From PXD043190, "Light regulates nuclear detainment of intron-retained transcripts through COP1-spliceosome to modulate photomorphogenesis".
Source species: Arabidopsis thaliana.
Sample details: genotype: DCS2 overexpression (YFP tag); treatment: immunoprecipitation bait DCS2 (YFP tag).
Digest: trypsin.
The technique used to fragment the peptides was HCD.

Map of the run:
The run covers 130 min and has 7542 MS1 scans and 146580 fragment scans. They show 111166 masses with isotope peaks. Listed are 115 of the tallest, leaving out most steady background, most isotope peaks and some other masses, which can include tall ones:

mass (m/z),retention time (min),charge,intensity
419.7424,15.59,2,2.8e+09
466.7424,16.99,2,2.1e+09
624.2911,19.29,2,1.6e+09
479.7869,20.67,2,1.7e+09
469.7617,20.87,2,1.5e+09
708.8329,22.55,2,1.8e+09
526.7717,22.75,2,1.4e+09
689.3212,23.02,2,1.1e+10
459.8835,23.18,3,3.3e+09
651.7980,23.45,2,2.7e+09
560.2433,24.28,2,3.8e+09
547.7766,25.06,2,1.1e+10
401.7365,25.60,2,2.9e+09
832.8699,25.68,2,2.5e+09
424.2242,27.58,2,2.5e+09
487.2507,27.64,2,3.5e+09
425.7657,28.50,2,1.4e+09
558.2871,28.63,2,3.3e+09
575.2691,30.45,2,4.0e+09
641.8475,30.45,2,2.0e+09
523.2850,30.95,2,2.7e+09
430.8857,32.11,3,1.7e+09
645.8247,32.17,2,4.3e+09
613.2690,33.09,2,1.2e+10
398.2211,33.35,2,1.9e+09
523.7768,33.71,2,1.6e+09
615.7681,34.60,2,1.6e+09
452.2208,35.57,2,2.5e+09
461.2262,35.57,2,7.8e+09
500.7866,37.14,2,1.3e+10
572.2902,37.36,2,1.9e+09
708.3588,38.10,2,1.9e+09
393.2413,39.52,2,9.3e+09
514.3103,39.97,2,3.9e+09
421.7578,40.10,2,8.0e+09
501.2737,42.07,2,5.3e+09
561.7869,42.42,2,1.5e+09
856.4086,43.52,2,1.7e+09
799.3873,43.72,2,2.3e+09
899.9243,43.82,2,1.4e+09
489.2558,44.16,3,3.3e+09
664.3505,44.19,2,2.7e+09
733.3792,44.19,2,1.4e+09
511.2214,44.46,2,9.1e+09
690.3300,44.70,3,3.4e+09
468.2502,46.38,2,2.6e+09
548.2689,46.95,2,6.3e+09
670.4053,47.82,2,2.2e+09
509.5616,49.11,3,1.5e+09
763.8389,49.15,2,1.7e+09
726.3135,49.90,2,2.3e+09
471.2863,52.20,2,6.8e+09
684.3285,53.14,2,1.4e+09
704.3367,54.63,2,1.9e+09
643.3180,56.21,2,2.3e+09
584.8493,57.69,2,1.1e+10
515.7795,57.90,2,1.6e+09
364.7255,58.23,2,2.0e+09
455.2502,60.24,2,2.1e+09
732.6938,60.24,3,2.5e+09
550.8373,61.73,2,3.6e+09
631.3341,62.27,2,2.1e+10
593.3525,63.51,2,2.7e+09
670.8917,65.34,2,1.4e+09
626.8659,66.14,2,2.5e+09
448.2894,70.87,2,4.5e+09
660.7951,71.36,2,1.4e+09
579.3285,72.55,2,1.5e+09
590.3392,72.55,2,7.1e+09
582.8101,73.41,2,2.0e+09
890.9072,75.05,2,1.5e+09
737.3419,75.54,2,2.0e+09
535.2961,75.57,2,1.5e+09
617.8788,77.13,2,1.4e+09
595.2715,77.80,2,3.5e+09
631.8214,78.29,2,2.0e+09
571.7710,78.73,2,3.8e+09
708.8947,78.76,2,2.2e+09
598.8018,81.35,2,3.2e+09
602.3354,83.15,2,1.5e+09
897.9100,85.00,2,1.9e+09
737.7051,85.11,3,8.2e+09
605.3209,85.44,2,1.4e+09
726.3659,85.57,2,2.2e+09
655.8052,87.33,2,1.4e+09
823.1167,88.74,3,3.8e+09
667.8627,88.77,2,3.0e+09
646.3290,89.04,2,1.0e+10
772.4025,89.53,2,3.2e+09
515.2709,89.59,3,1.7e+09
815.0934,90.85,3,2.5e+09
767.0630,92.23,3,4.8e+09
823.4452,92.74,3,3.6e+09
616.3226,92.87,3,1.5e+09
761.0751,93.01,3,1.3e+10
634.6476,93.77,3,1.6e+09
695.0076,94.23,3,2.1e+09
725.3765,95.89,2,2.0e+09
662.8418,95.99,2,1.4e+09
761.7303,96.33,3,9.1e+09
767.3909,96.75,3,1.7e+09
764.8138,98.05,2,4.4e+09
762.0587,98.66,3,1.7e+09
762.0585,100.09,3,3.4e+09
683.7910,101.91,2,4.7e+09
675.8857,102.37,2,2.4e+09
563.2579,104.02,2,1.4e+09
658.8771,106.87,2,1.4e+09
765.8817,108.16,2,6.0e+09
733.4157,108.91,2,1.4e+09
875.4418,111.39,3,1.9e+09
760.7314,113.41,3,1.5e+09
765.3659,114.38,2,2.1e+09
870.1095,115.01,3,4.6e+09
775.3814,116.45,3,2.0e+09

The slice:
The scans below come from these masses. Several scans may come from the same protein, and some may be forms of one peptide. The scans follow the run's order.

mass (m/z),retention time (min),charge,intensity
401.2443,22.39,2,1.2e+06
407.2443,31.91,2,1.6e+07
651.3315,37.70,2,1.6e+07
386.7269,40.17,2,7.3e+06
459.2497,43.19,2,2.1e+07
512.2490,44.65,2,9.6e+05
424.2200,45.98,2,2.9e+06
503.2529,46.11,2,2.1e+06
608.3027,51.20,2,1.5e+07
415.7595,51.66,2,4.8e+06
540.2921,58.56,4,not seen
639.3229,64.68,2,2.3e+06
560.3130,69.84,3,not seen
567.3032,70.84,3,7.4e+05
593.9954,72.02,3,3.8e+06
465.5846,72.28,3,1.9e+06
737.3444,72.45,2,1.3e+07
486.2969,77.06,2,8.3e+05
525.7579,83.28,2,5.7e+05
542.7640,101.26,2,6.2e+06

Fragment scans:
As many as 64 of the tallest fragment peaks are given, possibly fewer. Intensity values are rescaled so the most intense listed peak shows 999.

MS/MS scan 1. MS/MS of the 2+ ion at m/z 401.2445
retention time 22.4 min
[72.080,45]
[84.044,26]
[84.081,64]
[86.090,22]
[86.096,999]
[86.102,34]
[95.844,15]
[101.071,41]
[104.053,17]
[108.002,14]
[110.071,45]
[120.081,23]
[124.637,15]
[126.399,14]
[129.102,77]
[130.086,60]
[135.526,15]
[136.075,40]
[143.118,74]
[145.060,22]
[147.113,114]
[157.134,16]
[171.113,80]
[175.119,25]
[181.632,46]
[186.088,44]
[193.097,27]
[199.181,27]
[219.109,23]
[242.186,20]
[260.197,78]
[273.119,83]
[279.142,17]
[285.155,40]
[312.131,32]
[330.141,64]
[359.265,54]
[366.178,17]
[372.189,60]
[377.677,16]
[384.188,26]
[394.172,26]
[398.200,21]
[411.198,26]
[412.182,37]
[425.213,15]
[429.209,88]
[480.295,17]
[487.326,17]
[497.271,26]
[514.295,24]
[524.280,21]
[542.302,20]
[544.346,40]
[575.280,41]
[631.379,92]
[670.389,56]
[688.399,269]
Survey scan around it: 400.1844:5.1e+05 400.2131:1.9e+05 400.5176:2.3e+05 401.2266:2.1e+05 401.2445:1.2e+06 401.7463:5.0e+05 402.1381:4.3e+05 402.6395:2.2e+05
ID: LGSGQVIK 99%
Source protein: peptidylprolyl isomerase (AT9943_LOCUS21644, A0A7G2FII8)
What each peak is: Imm-V 72.080, Imm-Q-NH3 84.044, Imm-K-NH3 84.081, Imm-L/I 86.096, Imm-Q 101.071, y1-H2O 129.102, y1-NH3 130.086, a2 143.118, int. GS 145.060, y1 147.113, b2 171.113, int. GQ 186.088, y2-H2O 242.186, y2 260.197, int. SGQ 273.119, int. GQV 285.155, int. GSGQ 330.141, y3 359.265, int. SGQV 372.189, b5-H2O 425.213, y4 487.326, b6-H2O 524.280, y5 544.346, y6 631.379, y7-H2O 670.389, y7 688.399

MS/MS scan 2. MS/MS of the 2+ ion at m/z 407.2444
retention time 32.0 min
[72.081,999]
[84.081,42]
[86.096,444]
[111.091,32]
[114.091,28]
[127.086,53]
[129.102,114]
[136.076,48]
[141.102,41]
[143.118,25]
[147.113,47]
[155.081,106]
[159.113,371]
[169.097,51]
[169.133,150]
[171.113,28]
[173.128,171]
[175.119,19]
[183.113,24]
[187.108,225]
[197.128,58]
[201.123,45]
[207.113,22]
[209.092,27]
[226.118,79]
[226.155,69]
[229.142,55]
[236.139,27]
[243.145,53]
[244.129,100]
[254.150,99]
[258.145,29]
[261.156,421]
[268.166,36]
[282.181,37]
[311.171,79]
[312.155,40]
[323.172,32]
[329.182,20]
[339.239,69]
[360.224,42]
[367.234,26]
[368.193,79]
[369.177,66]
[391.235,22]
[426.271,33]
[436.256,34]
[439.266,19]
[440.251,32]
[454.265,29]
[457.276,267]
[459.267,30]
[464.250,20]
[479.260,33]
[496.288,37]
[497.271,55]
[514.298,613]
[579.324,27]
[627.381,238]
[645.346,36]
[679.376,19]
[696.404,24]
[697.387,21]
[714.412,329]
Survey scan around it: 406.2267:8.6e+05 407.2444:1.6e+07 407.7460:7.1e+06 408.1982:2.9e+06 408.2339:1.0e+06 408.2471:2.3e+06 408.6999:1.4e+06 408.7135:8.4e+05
ID: VSLGPVNK 99%
Source protein: GrpE protein homolog (C24_LOCUS3506, A0A5S9WM58)
What each peak is: Imm-V 72.081, Imm-K-NH3 84.081, Imm-L/I 86.096, int. GP-CO 127.086, y1-H2O 129.102, int. LG-CO 143.118, y1 147.113, int. GP 155.081, a2 159.113, b2-H2O 169.097, int. PV-CO 169.133, int. LG 171.113, int. SL-CO 173.128, int. SL-H2O 183.113, b2 187.108, int. PV 197.128, int. SL 201.123, y4^2 229.142, y2-H2O 243.145, y2-NH3 244.129, int. GPV 254.150, int. SLG 258.145, y2 261.156, int. LGP 268.166, b3-H2O 282.181, int. PVN 311.171, y3 360.224, int. LGPV 367.234, int. GPVN 368.193, a5 426.271, b5-H2O 436.256, y4-H2O 439.266, y4-NH3 440.251, b5 454.265, y4 457.276, y5-NH3 497.271, y5 514.298, y6 627.381, y7-H2O 696.404, y7-NH3 697.387, y7 714.412

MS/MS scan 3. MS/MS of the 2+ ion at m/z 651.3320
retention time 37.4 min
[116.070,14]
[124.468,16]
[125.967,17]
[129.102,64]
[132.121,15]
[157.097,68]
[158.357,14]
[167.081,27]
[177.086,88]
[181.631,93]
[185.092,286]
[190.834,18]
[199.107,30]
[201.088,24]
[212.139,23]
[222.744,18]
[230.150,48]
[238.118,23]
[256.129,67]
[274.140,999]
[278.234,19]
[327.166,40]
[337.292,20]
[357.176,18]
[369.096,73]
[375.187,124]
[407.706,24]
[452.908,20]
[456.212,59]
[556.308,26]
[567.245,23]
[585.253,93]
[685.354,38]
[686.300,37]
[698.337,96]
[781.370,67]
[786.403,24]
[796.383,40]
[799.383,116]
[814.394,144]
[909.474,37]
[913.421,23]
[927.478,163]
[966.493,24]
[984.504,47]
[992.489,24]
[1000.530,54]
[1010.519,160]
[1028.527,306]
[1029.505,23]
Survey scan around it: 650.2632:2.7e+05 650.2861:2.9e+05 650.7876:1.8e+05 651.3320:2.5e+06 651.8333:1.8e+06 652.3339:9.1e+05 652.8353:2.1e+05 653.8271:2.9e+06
ID: KTPSAAEEITPSA 99%
Source protein: GrpE protein homolog (C24_LOCUS3506, A0A5S9WM58)
What each peak is: int. PS-CO 157.097, int. PS-H2O 167.081, y2 177.086, int. PS 185.092, int. TP 199.107, int. AE 201.088, b2-H2O 212.139, b2 230.150, y3-H2O 256.129, y3 274.140, int. PSAA 327.166, y4-H2O 357.176, y4 375.187, int. PSAAE 456.212, b6 556.308, int. PSAAEE 585.253, b7 685.354, a8 786.403, b8-H2O 796.383, y8-H2O 799.383, b8 814.394, b9-H2O 909.474, b9 927.478, a10 1000.530, b10-H2O 1010.519, b10 1028.527

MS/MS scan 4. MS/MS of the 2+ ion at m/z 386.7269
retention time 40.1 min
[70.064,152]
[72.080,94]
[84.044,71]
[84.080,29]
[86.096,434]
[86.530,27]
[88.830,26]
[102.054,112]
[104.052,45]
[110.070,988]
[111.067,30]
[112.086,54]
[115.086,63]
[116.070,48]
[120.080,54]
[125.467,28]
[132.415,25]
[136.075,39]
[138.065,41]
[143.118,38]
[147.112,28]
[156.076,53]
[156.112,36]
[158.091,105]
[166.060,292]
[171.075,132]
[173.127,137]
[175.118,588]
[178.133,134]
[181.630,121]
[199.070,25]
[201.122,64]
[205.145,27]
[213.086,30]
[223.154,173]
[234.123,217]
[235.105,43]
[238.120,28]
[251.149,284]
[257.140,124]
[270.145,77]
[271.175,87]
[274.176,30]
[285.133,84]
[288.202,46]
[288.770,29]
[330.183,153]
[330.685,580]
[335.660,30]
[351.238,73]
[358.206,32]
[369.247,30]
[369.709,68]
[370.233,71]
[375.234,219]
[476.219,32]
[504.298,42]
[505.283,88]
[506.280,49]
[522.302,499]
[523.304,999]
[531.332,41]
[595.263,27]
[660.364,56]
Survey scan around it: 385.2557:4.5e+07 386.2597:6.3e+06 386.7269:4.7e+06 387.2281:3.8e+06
ID: unassigned

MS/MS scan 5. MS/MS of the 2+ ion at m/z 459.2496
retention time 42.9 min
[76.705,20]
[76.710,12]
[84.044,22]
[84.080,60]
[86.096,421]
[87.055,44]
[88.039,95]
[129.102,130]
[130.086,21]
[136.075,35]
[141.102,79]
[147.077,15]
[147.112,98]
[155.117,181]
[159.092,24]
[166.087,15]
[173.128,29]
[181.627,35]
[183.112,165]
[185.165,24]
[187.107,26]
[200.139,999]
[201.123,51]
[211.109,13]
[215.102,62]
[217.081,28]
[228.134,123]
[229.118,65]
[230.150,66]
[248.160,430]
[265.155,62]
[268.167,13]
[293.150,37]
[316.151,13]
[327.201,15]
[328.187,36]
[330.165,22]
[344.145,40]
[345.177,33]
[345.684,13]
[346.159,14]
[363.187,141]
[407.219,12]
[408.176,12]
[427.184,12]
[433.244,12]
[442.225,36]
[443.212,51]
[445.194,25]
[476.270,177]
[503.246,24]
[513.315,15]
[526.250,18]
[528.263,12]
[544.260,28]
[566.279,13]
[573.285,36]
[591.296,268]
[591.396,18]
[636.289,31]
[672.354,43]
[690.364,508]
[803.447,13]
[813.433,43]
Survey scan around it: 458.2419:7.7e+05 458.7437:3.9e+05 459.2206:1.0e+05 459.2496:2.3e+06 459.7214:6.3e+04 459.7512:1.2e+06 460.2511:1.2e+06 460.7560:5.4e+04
ID: NIVDLDTK 99%
Source protein: Small ribosomal subunit protein eS19x (RPS19C, Q9FNP8)
What each peak is: Imm-K-NH3 84.080, Imm-L/I 86.096, a1 87.055, Imm-D 88.039, y1-H2O 129.102, y1-NH3 130.086, y1 147.112, int. VD-CO 187.107, a2 200.139, int. DL-CO 201.123, b2-NH3 211.109, int. VD 215.102, int. DT 217.081, b2 228.134, int. DL 229.118, y2-H2O 230.150, y2 248.160, b3 327.201, int. IVD 328.187, int. LDT 330.165, int. DLD 344.145, y3-H2O 345.177, y6^2 345.684, y3-NH3 346.159, y3 363.187, b4 442.225, int. VDLD 443.212, int. DLDT 445.194, y4 476.270, y5-H2O 573.285, y5 591.296, y6-H2O 672.354, y6 690.364, y7 803.447

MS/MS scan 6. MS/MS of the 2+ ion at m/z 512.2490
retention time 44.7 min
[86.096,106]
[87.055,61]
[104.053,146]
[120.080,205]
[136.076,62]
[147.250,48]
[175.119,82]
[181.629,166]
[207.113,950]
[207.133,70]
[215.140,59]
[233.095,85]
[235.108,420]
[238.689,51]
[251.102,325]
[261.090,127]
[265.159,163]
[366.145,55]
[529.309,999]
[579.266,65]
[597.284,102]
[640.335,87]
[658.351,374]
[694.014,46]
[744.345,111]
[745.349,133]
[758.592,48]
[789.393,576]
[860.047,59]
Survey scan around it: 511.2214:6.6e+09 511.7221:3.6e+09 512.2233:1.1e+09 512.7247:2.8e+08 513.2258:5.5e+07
ID: SFMEPAVSR 98%
Source protein: EMBRYO DEFECTIVE 3147 (EMB3147, Q8RU07)
What each peak is: Imm-M 104.053, Imm-F 120.080, y1 175.119, a2 207.113, int. ME-CO 233.095, b2 235.108, int. ME 261.090, y5^2 265.159, b3 366.145, y5 529.309, y6-H2O 640.335, y6 658.351, b7-H2O 744.345, y7 789.393

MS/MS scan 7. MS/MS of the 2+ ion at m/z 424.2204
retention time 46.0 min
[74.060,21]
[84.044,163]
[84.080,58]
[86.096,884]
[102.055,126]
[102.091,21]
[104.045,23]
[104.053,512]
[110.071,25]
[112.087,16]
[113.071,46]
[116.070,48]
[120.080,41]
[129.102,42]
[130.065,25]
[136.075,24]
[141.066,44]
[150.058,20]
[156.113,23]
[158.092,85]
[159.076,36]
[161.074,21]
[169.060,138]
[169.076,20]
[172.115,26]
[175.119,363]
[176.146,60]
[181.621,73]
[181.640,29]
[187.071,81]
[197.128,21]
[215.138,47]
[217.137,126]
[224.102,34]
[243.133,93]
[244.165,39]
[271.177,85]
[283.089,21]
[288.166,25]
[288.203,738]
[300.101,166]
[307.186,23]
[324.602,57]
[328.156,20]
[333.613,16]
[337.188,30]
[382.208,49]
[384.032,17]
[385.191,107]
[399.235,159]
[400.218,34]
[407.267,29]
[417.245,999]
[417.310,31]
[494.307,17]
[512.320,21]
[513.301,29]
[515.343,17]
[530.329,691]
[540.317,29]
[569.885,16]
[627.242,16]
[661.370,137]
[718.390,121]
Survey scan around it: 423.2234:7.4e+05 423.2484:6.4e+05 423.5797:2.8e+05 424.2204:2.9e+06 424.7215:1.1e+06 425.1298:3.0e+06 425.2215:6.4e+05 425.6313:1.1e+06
ID: EGMIELR 99%
Source protein: Expressed protein (At2g44640, O80503)
What each peak is: Imm-E-H2O 84.044, Imm-L/I 86.096, a1 102.055, Imm-M 104.053, Imm-R-NH3 112.087, y1-NH3 158.092, a2 159.076, b2-H2O 169.060, y1 175.119, b2 187.071, int. IE-CO 215.138, int. IE 243.133, y2-NH3 271.177, y2 288.203, b3-H2O 300.101, y3-H2O 399.235, y3-NH3 400.218, y3 417.245, y4-H2O 512.320, y4-NH3 513.301, y4 530.329, y5 661.370, y6 718.390

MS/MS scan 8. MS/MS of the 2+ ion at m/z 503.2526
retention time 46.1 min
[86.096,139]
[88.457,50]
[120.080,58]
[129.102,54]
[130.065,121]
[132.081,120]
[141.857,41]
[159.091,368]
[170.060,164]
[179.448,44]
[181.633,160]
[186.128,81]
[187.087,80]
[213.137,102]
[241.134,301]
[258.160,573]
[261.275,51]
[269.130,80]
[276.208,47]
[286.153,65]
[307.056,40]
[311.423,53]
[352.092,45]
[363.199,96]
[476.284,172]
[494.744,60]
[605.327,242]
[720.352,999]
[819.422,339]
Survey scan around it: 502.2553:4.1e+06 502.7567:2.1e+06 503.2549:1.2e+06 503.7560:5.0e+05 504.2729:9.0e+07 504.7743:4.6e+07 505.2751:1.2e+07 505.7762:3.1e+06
ID: WVDEITSR 99%
Source protein: Glutathione S-transferase F4 (GSTF4, Q84TK0)
What each peak is: Imm-L/I 86.096, Imm-W 159.091, a2 258.160, b2 286.153, y3 363.199, y4 476.284, precursor-NH3^2 494.744, y5 605.327, y6 720.352, y7 819.422

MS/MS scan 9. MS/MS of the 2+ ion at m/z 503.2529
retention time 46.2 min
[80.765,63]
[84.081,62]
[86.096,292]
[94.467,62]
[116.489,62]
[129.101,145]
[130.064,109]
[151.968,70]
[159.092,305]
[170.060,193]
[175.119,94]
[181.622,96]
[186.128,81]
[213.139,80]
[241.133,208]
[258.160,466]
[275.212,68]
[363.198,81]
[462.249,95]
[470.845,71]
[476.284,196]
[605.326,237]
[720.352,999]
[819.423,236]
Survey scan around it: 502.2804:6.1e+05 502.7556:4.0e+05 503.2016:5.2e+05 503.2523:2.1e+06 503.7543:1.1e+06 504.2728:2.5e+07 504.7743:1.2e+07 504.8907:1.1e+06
The same precursor as scan 8 and at about the same time. Shared peaks include that scan's y3, y4, y5, y6 and y7.
ID: WVDEITSR 99%
Source protein: Glutathione S-transferase F4 (GSTF4, Q84TK0)
What each peak is: Imm-L/I 86.096, Imm-W 159.092, y1 175.119, a2 258.160, y3 363.198, y4 476.284, y5 605.326, y6 720.352, y7 819.423

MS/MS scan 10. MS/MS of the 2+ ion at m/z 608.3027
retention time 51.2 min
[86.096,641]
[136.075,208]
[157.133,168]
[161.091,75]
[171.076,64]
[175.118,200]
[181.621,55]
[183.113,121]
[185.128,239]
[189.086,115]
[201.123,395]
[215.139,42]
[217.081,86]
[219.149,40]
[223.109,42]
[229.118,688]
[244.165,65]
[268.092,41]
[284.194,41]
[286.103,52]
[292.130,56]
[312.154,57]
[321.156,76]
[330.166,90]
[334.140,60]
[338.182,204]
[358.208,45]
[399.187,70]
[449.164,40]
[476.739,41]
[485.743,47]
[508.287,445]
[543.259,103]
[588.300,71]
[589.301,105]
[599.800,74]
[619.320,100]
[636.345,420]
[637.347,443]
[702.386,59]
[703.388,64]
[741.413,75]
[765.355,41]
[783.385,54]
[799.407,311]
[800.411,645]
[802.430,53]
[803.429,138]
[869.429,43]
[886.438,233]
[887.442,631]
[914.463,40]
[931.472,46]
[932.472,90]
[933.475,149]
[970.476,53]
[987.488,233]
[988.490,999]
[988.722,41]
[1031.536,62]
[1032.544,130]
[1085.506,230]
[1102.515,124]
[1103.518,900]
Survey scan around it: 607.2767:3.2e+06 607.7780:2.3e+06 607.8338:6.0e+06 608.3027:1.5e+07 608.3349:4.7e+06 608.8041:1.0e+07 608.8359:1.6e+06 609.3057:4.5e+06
ID: IDTSYQGIYR 99%
Source protein: GrpE protein homolog (C24_LOCUS3506, A0A5S9WM58)
What each peak is: Imm-L/I 86.096, Imm-Y 136.075, int. TS-CO 161.091, int. TS-H2O 171.076, y1 175.118, int. TS 189.086, a2 201.123, int. DT 217.081, b2 229.118, int. YQ 292.130, b3-H2O 312.154, y2-NH3 321.156, b3 330.166, y2 338.182, b4-H2O 399.187, y4 508.287, y5-NH3 619.320, y5 636.345, y6 799.407, y7 886.438, y8 987.488, y9 1102.515

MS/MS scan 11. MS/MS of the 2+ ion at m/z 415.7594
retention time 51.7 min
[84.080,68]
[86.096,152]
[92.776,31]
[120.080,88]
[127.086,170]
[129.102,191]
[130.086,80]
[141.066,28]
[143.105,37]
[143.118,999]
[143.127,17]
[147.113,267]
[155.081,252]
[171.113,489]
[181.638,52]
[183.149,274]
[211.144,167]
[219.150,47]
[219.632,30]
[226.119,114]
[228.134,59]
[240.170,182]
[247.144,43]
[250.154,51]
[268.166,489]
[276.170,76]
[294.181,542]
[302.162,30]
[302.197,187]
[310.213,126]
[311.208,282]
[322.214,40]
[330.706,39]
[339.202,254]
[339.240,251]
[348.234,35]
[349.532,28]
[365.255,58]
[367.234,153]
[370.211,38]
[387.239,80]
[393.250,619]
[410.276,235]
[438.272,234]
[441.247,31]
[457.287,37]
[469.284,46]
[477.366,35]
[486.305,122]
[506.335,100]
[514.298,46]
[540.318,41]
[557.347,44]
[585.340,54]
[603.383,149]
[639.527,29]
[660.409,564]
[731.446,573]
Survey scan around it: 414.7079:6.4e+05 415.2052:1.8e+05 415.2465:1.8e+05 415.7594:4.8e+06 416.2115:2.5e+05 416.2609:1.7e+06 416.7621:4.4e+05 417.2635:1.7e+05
ID: VAGPIVFK 99%
Source protein: Expressed protein (At2g44640, O80503)
What each peak is: Imm-K-NH3 84.080, Imm-L/I 86.096, Imm-F 120.080, int. GP-CO 127.086, y1-H2O 129.102, y1-NH3 130.086, a2 143.118, y1 147.113, int. GP 155.081, b2 171.113, int. PI-CO 183.149, int. PI 211.144, int. VF-CO 219.150, int. AGP 226.119, b3 228.134, int. VF 247.144, int. GPI 268.166, y2-H2O 276.170, y2 294.181, y5^2 302.197, int. PIV 310.213, y6^2 330.706, int. AGPI 339.202, int. GPIV 367.234, y3 393.250, a5 410.276, b5 438.272, y4 506.335, y5 603.383, y6 660.409, y7 731.446

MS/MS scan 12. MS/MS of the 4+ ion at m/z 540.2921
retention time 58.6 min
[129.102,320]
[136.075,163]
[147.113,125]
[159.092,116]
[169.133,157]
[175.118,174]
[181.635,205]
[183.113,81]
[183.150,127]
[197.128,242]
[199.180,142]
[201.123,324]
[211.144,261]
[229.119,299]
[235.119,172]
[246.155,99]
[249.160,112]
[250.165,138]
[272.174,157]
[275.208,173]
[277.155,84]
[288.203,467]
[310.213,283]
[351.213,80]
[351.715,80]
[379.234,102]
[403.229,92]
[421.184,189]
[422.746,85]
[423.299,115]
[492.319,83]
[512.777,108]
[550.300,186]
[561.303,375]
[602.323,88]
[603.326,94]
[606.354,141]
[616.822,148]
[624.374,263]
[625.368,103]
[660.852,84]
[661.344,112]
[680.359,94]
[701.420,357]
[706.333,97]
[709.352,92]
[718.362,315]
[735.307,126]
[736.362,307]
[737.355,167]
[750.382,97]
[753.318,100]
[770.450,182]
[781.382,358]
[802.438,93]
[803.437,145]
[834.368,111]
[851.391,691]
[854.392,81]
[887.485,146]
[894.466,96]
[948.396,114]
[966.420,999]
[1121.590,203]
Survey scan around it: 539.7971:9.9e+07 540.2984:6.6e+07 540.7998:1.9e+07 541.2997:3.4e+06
ID: IPVISNVDAQPHADPDTIKK 99%
Source protein: EMBRYO DEFECTIVE 3147 (EMB3147, Q8RU07)
What each peak is: y1-H2O 129.102, y1 147.113, a2 183.150, b2 211.144, y2 275.208, b3 310.213, y6^2 351.213, int. PHAD 421.184, b4 423.299, b5-H2O 492.319, y9^2 512.777, y10^2 561.303, b6-H2O 606.354, y11-NH3^2 616.822, b6 624.374, y12^2 660.852, y6 701.420, y13-H2O^2 709.352, y13^2 718.362, y8 887.485, y10 1121.590

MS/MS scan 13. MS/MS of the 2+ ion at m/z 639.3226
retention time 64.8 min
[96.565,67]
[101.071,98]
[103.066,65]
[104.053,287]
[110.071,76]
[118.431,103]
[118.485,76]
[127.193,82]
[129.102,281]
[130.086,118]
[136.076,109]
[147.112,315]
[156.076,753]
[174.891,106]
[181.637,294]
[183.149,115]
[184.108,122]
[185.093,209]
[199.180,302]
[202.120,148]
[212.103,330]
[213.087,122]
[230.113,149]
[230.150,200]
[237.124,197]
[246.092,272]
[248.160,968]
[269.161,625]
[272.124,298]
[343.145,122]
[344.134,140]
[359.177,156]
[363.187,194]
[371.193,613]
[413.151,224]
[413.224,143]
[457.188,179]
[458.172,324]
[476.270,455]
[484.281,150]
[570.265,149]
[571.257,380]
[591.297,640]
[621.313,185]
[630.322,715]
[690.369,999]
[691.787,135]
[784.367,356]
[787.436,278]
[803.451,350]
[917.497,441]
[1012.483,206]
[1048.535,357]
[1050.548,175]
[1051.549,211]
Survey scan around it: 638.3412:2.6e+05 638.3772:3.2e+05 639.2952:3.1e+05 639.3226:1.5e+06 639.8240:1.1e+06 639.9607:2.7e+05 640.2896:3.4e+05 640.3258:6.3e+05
Relative to scan 5, this peptide measures about 360.15 Da heavier. The peaks in common include scan 5's y1, y2, y3, y4, y5, y6 and y7.
ID: QTMNIVDLDTK 99%
Source protein: Small ribosomal subunit protein eS19x (RPS19C, Q9FNP8)
What each peak is: a1 101.071, Imm-M 104.053, y1-H2O 129.102, y1-NH3 130.086, y1 147.112, a2 202.120, b2-H2O 212.103, b2-NH3 213.087, b2 230.113, y2-H2O 230.150, int. MN 246.092, y2 248.160, b3-H2O 343.145, int. MNI 359.177, y3 363.187, b4-H2O 457.188, b4-NH3 458.172, y4 476.270, b5-H2O 570.265, b5-NH3 571.257, y5 591.297, precursor-H2O^2 630.322, y6 690.369, b7-H2O 784.367, y7 803.451, y8 917.497, b9-H2O 1012.483, y9 1048.535

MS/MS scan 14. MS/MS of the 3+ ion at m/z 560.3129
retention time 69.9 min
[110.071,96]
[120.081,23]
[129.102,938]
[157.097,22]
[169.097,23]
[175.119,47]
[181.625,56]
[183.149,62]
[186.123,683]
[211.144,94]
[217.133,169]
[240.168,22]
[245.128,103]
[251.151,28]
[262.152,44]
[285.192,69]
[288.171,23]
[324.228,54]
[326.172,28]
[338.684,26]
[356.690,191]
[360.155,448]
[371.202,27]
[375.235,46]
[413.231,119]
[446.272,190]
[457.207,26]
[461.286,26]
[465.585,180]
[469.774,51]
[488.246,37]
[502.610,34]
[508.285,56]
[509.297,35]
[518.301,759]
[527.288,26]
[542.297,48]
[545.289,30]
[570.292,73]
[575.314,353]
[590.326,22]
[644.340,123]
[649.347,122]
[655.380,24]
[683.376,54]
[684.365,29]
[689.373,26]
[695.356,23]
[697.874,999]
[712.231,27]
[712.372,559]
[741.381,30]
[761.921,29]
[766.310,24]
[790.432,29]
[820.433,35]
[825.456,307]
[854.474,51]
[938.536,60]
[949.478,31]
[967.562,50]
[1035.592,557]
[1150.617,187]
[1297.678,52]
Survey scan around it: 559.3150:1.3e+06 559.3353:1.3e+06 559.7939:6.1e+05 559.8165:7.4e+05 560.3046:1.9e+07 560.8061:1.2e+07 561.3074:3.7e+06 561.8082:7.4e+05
ID: VGKPFDPLLHEAISR 99%
Source protein: GrpE protein homolog (C24_LOCUS3506, A0A5S9WM58)
What each peak is: Imm-H 110.071, Imm-F 120.081, a2 129.102, b2 157.097, y1 175.119, int. PL-CO 183.149, int. GK 186.123, int. PL 211.144, int. PF-CO 217.133, int. PF 245.128, int. LH 251.151, y2 262.152, b3 285.192, int. PLL 324.228, int. DPL 326.172, y6^2 356.690, int. PFD 360.155, b7^2 371.202, y3 375.235, y7^2 413.231, y4 446.272, int. PFDP 457.207, int. PLLH 461.286, y12^3 465.585, y8^2 469.774, int. KPFD 488.246, y13^3 508.285, y9-H2O^2 509.297, y9^2 518.301, y14^3 527.288, int. PFDPL 570.292, y5 575.314, int. PLLHE 590.326, b6 644.340, y11^2 649.347, int. PFDPLL 683.376, y12^2 697.874, y6 712.372, y13^2 761.921, y14^2 790.432, y7 825.456, b8 854.474, y8 938.536, b9 967.562, y9 1035.592, y10 1150.617, y11 1297.678

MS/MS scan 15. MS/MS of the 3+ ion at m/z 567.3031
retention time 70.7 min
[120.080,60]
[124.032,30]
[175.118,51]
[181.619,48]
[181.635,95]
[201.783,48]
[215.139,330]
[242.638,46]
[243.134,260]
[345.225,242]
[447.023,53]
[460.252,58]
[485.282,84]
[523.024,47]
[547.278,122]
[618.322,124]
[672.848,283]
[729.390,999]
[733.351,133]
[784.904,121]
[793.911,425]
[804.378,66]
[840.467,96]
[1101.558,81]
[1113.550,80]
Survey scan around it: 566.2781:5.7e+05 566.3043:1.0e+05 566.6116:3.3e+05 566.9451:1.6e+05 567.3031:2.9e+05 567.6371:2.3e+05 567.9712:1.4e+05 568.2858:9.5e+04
ID: LEISRPSLADASDIGR 99%
Source protein: hypothetical protein (AT9943_LOCUS22923, A0A7G2FIF1)
What each peak is: y1 175.118, a2 215.139, b2 243.134, y3 345.225, y4 460.252, y5 547.278, y6 618.322, y13^2 672.848, y14^2 729.390, y7 733.351, y15-H2O^2 784.904, y15^2 793.911, y8 804.378, y11 1101.558

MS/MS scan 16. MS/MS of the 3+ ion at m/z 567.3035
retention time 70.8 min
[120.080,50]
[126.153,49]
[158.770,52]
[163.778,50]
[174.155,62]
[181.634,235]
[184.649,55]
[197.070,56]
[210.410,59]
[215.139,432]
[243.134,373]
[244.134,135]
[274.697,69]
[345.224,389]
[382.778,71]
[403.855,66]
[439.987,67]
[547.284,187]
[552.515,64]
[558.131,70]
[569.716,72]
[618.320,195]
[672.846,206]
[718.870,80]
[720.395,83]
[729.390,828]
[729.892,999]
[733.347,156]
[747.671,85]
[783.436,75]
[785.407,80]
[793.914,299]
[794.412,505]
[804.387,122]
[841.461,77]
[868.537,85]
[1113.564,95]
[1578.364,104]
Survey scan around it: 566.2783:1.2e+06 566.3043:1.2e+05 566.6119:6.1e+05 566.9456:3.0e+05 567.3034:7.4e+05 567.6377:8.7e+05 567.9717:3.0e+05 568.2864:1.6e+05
The same precursor as scan 15 and at about the same time. Shared peaks include scan 15's y3, y5, y6, y7, y8, y13^2, y14^2 and y15^2.
ID: LEISRPSLADASDIGR 99%
Source protein: hypothetical protein (AT9943_LOCUS22923, A0A7G2FIF1)
What each peak is: a2 215.139, b2 243.134, y3 345.224, y5 547.284, y6 618.320, y13^2 672.846, y14^2 729.390, y14^2 iso1 729.892, y7 733.347, b7 783.436, y15^2 793.914, y15^2 iso1 794.412, y8 804.387

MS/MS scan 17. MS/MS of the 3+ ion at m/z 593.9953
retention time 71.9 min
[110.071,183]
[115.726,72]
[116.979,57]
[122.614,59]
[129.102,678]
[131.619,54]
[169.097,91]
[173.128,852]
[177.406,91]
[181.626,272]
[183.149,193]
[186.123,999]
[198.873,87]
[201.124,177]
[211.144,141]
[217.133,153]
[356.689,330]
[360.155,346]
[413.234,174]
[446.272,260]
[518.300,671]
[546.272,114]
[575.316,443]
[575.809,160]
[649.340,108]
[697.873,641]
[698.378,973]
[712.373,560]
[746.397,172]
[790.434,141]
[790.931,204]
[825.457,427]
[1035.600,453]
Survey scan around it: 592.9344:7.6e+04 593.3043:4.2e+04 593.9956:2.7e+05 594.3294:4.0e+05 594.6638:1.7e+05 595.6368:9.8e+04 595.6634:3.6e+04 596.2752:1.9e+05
Compared with scan 14, the neutral mass is about 101.05 Da heavier. Recurring here: scan 14's y6^2, y7, y7^2, y9, y9^2, y11^2, y12^2 and y14^2.
ID: TVGKPFDPLLHEAISR 99%
Source protein: GrpE protein homolog (C24_LOCUS3506, A0A5S9WM58)
What each peak is: Imm-H 110.071, a2 173.128, int. PL-CO 183.149, int. GK 186.123, b2 201.124, int. PL 211.144, y6^2 356.689, int. PFD 360.155, y7^2 413.234, y4 446.272, y9^2 518.300, y5 575.316, y10^2 575.809, y11^2 649.340, y12^2 697.873, y12^2 iso1 698.378, y6 712.373, y14^2 790.434, y14^2 iso1 790.931, y7 825.457, y9 1035.600

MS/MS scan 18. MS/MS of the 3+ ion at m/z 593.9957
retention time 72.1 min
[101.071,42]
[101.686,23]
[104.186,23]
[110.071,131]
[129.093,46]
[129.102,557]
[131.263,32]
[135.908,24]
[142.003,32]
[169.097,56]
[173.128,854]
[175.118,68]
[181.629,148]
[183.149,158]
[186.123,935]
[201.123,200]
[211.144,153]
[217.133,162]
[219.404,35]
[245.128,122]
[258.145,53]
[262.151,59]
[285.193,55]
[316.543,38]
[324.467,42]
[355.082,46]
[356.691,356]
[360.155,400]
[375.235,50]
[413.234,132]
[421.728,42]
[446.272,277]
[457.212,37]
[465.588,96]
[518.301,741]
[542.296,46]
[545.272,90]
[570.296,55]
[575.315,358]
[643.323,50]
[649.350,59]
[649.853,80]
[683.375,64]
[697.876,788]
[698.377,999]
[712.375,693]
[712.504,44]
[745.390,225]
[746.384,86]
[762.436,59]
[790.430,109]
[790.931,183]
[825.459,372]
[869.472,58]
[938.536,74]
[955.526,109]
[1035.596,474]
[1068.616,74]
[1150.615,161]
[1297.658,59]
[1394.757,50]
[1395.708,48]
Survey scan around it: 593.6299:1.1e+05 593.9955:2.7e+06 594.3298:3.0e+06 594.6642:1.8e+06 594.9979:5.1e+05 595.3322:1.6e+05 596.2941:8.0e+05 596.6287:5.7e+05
Same precursor as scan 17 and at about the same time. The peaks in common include scan 17's y6^2, y7, y7^2, y9, y9^2, y11^2, y12^2 and y14^2.
ID: TVGKPFDPLLHEAISR 99%
Source protein: GrpE protein homolog (C24_LOCUS3506, A0A5S9WM58)
What each peak is: Imm-H 110.071, a2 173.128, y1 175.118, int. PL-CO 183.149, int. GK 186.123, b2 201.123, int. PL 211.144, y2-NH3 245.128, b3 258.145, y2 262.151, int. VGK 285.193, y6^2 356.691, int. PFD 360.155, y3 375.235, y7^2 413.234, b8^2 421.728, y4 446.272, int. PFDP 457.212, y9^2 518.301, int. PFDPL 570.296, y5 575.315, y11^2 649.350, y11^2 iso1 649.853, int. PFDPLL 683.375, y12^2 697.876, y12^2 iso1 698.377, y6 712.375, b7 745.390, y14^2 790.430, y14^2 iso1 790.931, y7 825.459, y8 938.536, b9 955.526, y9 1035.596, b10 1068.616, y10 1150.615, y12 1394.757

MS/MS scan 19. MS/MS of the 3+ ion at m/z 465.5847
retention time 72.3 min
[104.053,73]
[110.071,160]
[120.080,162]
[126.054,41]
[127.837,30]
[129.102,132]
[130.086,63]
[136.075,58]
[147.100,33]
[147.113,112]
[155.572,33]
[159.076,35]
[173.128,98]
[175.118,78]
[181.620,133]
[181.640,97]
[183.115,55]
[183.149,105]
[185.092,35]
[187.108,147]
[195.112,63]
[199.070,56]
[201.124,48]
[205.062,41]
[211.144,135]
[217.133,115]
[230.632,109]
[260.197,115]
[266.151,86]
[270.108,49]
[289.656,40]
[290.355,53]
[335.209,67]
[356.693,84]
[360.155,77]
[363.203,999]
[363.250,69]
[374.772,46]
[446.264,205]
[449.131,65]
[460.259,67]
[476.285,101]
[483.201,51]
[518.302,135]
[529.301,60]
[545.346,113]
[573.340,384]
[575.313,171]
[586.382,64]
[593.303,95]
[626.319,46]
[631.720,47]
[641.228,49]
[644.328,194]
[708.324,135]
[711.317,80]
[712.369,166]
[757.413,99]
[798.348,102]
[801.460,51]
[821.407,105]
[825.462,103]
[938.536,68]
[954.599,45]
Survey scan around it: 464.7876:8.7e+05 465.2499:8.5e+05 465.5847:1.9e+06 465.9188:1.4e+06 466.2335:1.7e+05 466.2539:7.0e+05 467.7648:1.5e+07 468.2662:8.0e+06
Compared with scan 14, this peptide measures about 284.18 Da lighter. Recurring here: that scan's y1, y4, y5, y6, y6^2, y7, y8 and y9^2. Moved by the same mass: that scan's b6 to 360.155 (b3 here).
ID: PFDPLLHEAISR 99%
Source protein: GrpE protein homolog (C24_LOCUS3506, A0A5S9WM58)
What each peak is: Imm-H 110.071, Imm-F 120.080, y1 175.118, a2 217.133, y6^2 356.693, b3 360.155, y4 446.264, y9^2 518.302, y5 575.313, y6 712.369, y7 825.462, y8 938.536

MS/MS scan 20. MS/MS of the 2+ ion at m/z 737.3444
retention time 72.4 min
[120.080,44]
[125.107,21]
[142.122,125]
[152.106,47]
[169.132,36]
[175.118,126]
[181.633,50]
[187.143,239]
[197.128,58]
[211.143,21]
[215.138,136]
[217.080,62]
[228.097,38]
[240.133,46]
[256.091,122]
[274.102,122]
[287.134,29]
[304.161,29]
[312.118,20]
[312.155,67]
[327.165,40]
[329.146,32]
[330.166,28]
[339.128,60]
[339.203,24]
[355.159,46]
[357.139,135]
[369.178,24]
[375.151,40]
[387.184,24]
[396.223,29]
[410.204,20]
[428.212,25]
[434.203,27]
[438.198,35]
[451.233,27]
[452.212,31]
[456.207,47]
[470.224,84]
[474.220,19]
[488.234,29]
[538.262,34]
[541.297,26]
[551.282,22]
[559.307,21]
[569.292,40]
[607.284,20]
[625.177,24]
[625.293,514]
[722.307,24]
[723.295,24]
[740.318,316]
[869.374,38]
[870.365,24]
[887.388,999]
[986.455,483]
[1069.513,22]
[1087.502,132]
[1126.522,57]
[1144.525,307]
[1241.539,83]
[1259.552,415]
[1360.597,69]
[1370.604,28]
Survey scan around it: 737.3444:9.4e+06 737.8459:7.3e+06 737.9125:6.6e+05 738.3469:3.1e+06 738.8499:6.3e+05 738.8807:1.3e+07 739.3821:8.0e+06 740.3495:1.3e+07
ID: LTDGTVFDSSFER 99%
Source protein: peptidylprolyl isomerase (AT9943_LOCUS21644, A0A7G2FII8) (or a close relative)
What each peak is: Imm-F 120.080, y1 175.118, a2 187.143, b2-H2O 197.128, b2 215.138, int. TD 217.080, int. TDG-H2O 256.091, int. TDG 274.102, y2-NH3 287.134, y2 304.161, b3-H2O 312.155, b3 330.166, b4-H2O 369.178, int. TDGT 375.151, b4 387.184, y3-NH3 434.203, y3 451.233, b5-H2O 470.224, b5 488.234, y4 538.262, b6-H2O 569.292, y5-H2O 607.284, y5 625.293, y6-H2O 722.307, y6-NH3 723.295, y6 740.318, y7-H2O 869.374, y7-NH3 870.365, y7 887.388, y8 986.455, y9 1087.502, y10-H2O 1126.522, y10 1144.525, y11-H2O 1241.539, y11 1259.552, y12 1360.597

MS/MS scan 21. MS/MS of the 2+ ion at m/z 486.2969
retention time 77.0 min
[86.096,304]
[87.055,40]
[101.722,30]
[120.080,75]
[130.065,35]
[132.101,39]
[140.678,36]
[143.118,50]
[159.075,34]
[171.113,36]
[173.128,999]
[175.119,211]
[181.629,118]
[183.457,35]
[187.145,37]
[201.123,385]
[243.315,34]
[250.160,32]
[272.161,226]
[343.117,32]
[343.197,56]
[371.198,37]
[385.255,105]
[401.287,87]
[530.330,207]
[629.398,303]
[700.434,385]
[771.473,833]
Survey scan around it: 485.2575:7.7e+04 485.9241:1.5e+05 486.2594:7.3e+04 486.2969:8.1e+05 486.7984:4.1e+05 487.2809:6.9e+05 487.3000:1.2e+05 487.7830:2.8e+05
ID: SLAAVELLR 99%
Source protein: EMBRYO DEFECTIVE 3147 (EMB3147, Q8RU07)
What each peak is: Imm-L/I 86.096, int. AV-CO 143.118, int. AV 171.113, a2 173.128, y1 175.119, b2 201.123, b3 272.161, b4 343.197, y3 401.287, y4 530.330, y5 629.398, y6 700.434, y7 771.473

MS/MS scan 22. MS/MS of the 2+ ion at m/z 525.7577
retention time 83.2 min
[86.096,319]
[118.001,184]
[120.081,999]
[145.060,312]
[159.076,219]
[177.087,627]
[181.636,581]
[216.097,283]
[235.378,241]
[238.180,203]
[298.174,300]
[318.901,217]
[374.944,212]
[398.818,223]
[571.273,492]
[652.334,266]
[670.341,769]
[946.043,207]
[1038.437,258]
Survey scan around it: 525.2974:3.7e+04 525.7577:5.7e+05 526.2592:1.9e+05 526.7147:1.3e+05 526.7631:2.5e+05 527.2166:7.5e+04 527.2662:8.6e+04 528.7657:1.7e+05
ID: SPISADVFGSA 90%
Source protein: Expressed protein (At2g44640, O80503)
What each peak is: Imm-L/I 86.096, Imm-F 120.081, int. GS 145.060, y2-H2O 159.076, y2 177.087, y3-H2O 216.097, b3 298.174, b6 571.273, b7-H2O 652.334, b7 670.341

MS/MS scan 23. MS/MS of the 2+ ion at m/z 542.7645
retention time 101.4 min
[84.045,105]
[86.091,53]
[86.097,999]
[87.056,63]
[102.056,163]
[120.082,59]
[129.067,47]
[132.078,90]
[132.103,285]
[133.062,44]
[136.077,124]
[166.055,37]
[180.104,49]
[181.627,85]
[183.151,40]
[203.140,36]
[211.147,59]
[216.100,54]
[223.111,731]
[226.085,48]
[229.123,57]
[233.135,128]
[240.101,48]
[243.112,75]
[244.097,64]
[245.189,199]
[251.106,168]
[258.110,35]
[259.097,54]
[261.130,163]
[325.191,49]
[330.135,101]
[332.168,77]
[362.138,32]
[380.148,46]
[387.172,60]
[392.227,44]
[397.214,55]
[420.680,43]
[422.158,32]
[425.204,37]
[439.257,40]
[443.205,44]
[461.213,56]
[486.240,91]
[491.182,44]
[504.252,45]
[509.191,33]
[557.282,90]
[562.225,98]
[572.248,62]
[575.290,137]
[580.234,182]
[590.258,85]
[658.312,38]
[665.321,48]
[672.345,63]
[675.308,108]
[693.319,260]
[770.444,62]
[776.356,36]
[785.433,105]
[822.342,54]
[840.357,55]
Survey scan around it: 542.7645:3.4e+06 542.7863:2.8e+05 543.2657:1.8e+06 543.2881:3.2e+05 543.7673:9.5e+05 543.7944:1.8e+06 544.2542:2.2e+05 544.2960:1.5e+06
ID: SYEEALM[Oxidation]IL 99%
Source protein: Large ribosomal subunit protein uL22c (rpl22, P56795)
What each peak is: Imm-E-H2O 84.045, Imm-L/I 86.097, Imm-E 102.056, y1 132.103, Imm-Y 136.077, a2 223.111, int. LM[Oxidation]-CO 233.135, y2 245.189, b2 251.106, int. EE 259.097, int. LM[Oxidation] 261.130, int. EEA 330.135, int. ALM[Oxidation] 332.168, b3-H2O 362.138, b3 380.148, y3 392.227, int. YEE 422.158, int. EALM[Oxidation] 461.213, b4-H2O 491.182, b4 509.191, b5-H2O 562.225, b5 580.234, a6 665.321, b6-H2O 675.308, b6 693.319, y7-CH4SO 770.444, b7-CH4SO 776.356, b7-H2O 822.342, b7 840.357

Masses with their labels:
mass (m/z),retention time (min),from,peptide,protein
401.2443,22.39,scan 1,LGSGQVIK,peptidylprolyl isomerase (A0A7G2FII8)
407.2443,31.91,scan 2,VSLGPVNK,GrpE protein homolog (A0A5S9WM58)
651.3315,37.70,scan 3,KTPSAAEEITPSA,GrpE protein homolog (A0A5S9WM58)
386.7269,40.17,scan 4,unassigned,-
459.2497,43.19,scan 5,NIVDLDTK,RPS19C
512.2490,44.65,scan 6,SFMEPAVSR,EMBRYO DEFECTIVE 3147 (Q8RU07)
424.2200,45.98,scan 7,EGMIELR,Expressed protein (O80503)
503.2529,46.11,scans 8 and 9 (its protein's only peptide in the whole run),WVDEITSR,GSTF4 (rests on one peptide)
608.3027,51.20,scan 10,IDTSYQGIYR,GrpE protein homolog (A0A5S9WM58)
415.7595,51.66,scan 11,VAGPIVFK,Expressed protein (O80503)
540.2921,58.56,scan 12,IPVISNVDAQPHADPDTIKK,EMBRYO DEFECTIVE 3147 (Q8RU07)
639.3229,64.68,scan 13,QTMNIVDLDTK,RPS19C
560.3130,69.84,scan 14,VGKPFDPLLHEAISR,GrpE protein homolog (A0A5S9WM58)
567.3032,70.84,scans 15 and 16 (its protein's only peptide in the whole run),LEISRPSLADASDIGR,hypothetical protein (A0A7G2FIF1) (rests on one peptide)
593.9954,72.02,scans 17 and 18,TVGKPFDPLLHEAISR,GrpE protein homolog (A0A5S9WM58)
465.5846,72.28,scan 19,PFDPLLHEAISR,GrpE protein homolog (A0A5S9WM58)
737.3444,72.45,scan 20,LTDGTVFDSSFER,peptidylprolyl isomerase (A0A7G2FII8) (or a close relative)
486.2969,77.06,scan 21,SLAAVELLR,EMBRYO DEFECTIVE 3147 (Q8RU07)
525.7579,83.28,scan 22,SPISADVFGSA,Expressed protein (O80503)
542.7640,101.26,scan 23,SYEEALM[Oxidation]IL,rpl22

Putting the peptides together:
- Scans 1 and 20: 2 peptides of peptidylprolyl isomerase (AT9943_LOCUS21644, A0A7G2FII8). These scans cover residues 63-75 and 83-90 of its 978 residues. 1 of the peptides could also come from a close relative.
- Scans 2, 3, 10, 14, 17, 18 and 19: 6 peptides of GrpE protein homolog (C24_LOCUS3506, A0A5S9WM58). These scans cover residues 186-195, 211-226 and 259-279 of its 279 residues.
- Scans 5 and 13: 2 peptides of Small ribosomal subunit protein eS19x (RPS19C, Q9FNP8). These scans cover residues 109-119 of its 143 residues.
- Scans 6, 12 and 21: 3 peptides of EMBRYO DEFECTIVE 3147 (EMB3147, Q8RU07). These scans cover residues 155-163, 297-305 and 320-339 of its 393 residues.
- Scans 7, 11 and 22: 3 peptides of Expressed protein (At2g44640, O80503). These scans cover residues 323-333, 393-400 and 441-447 of its 451 residues.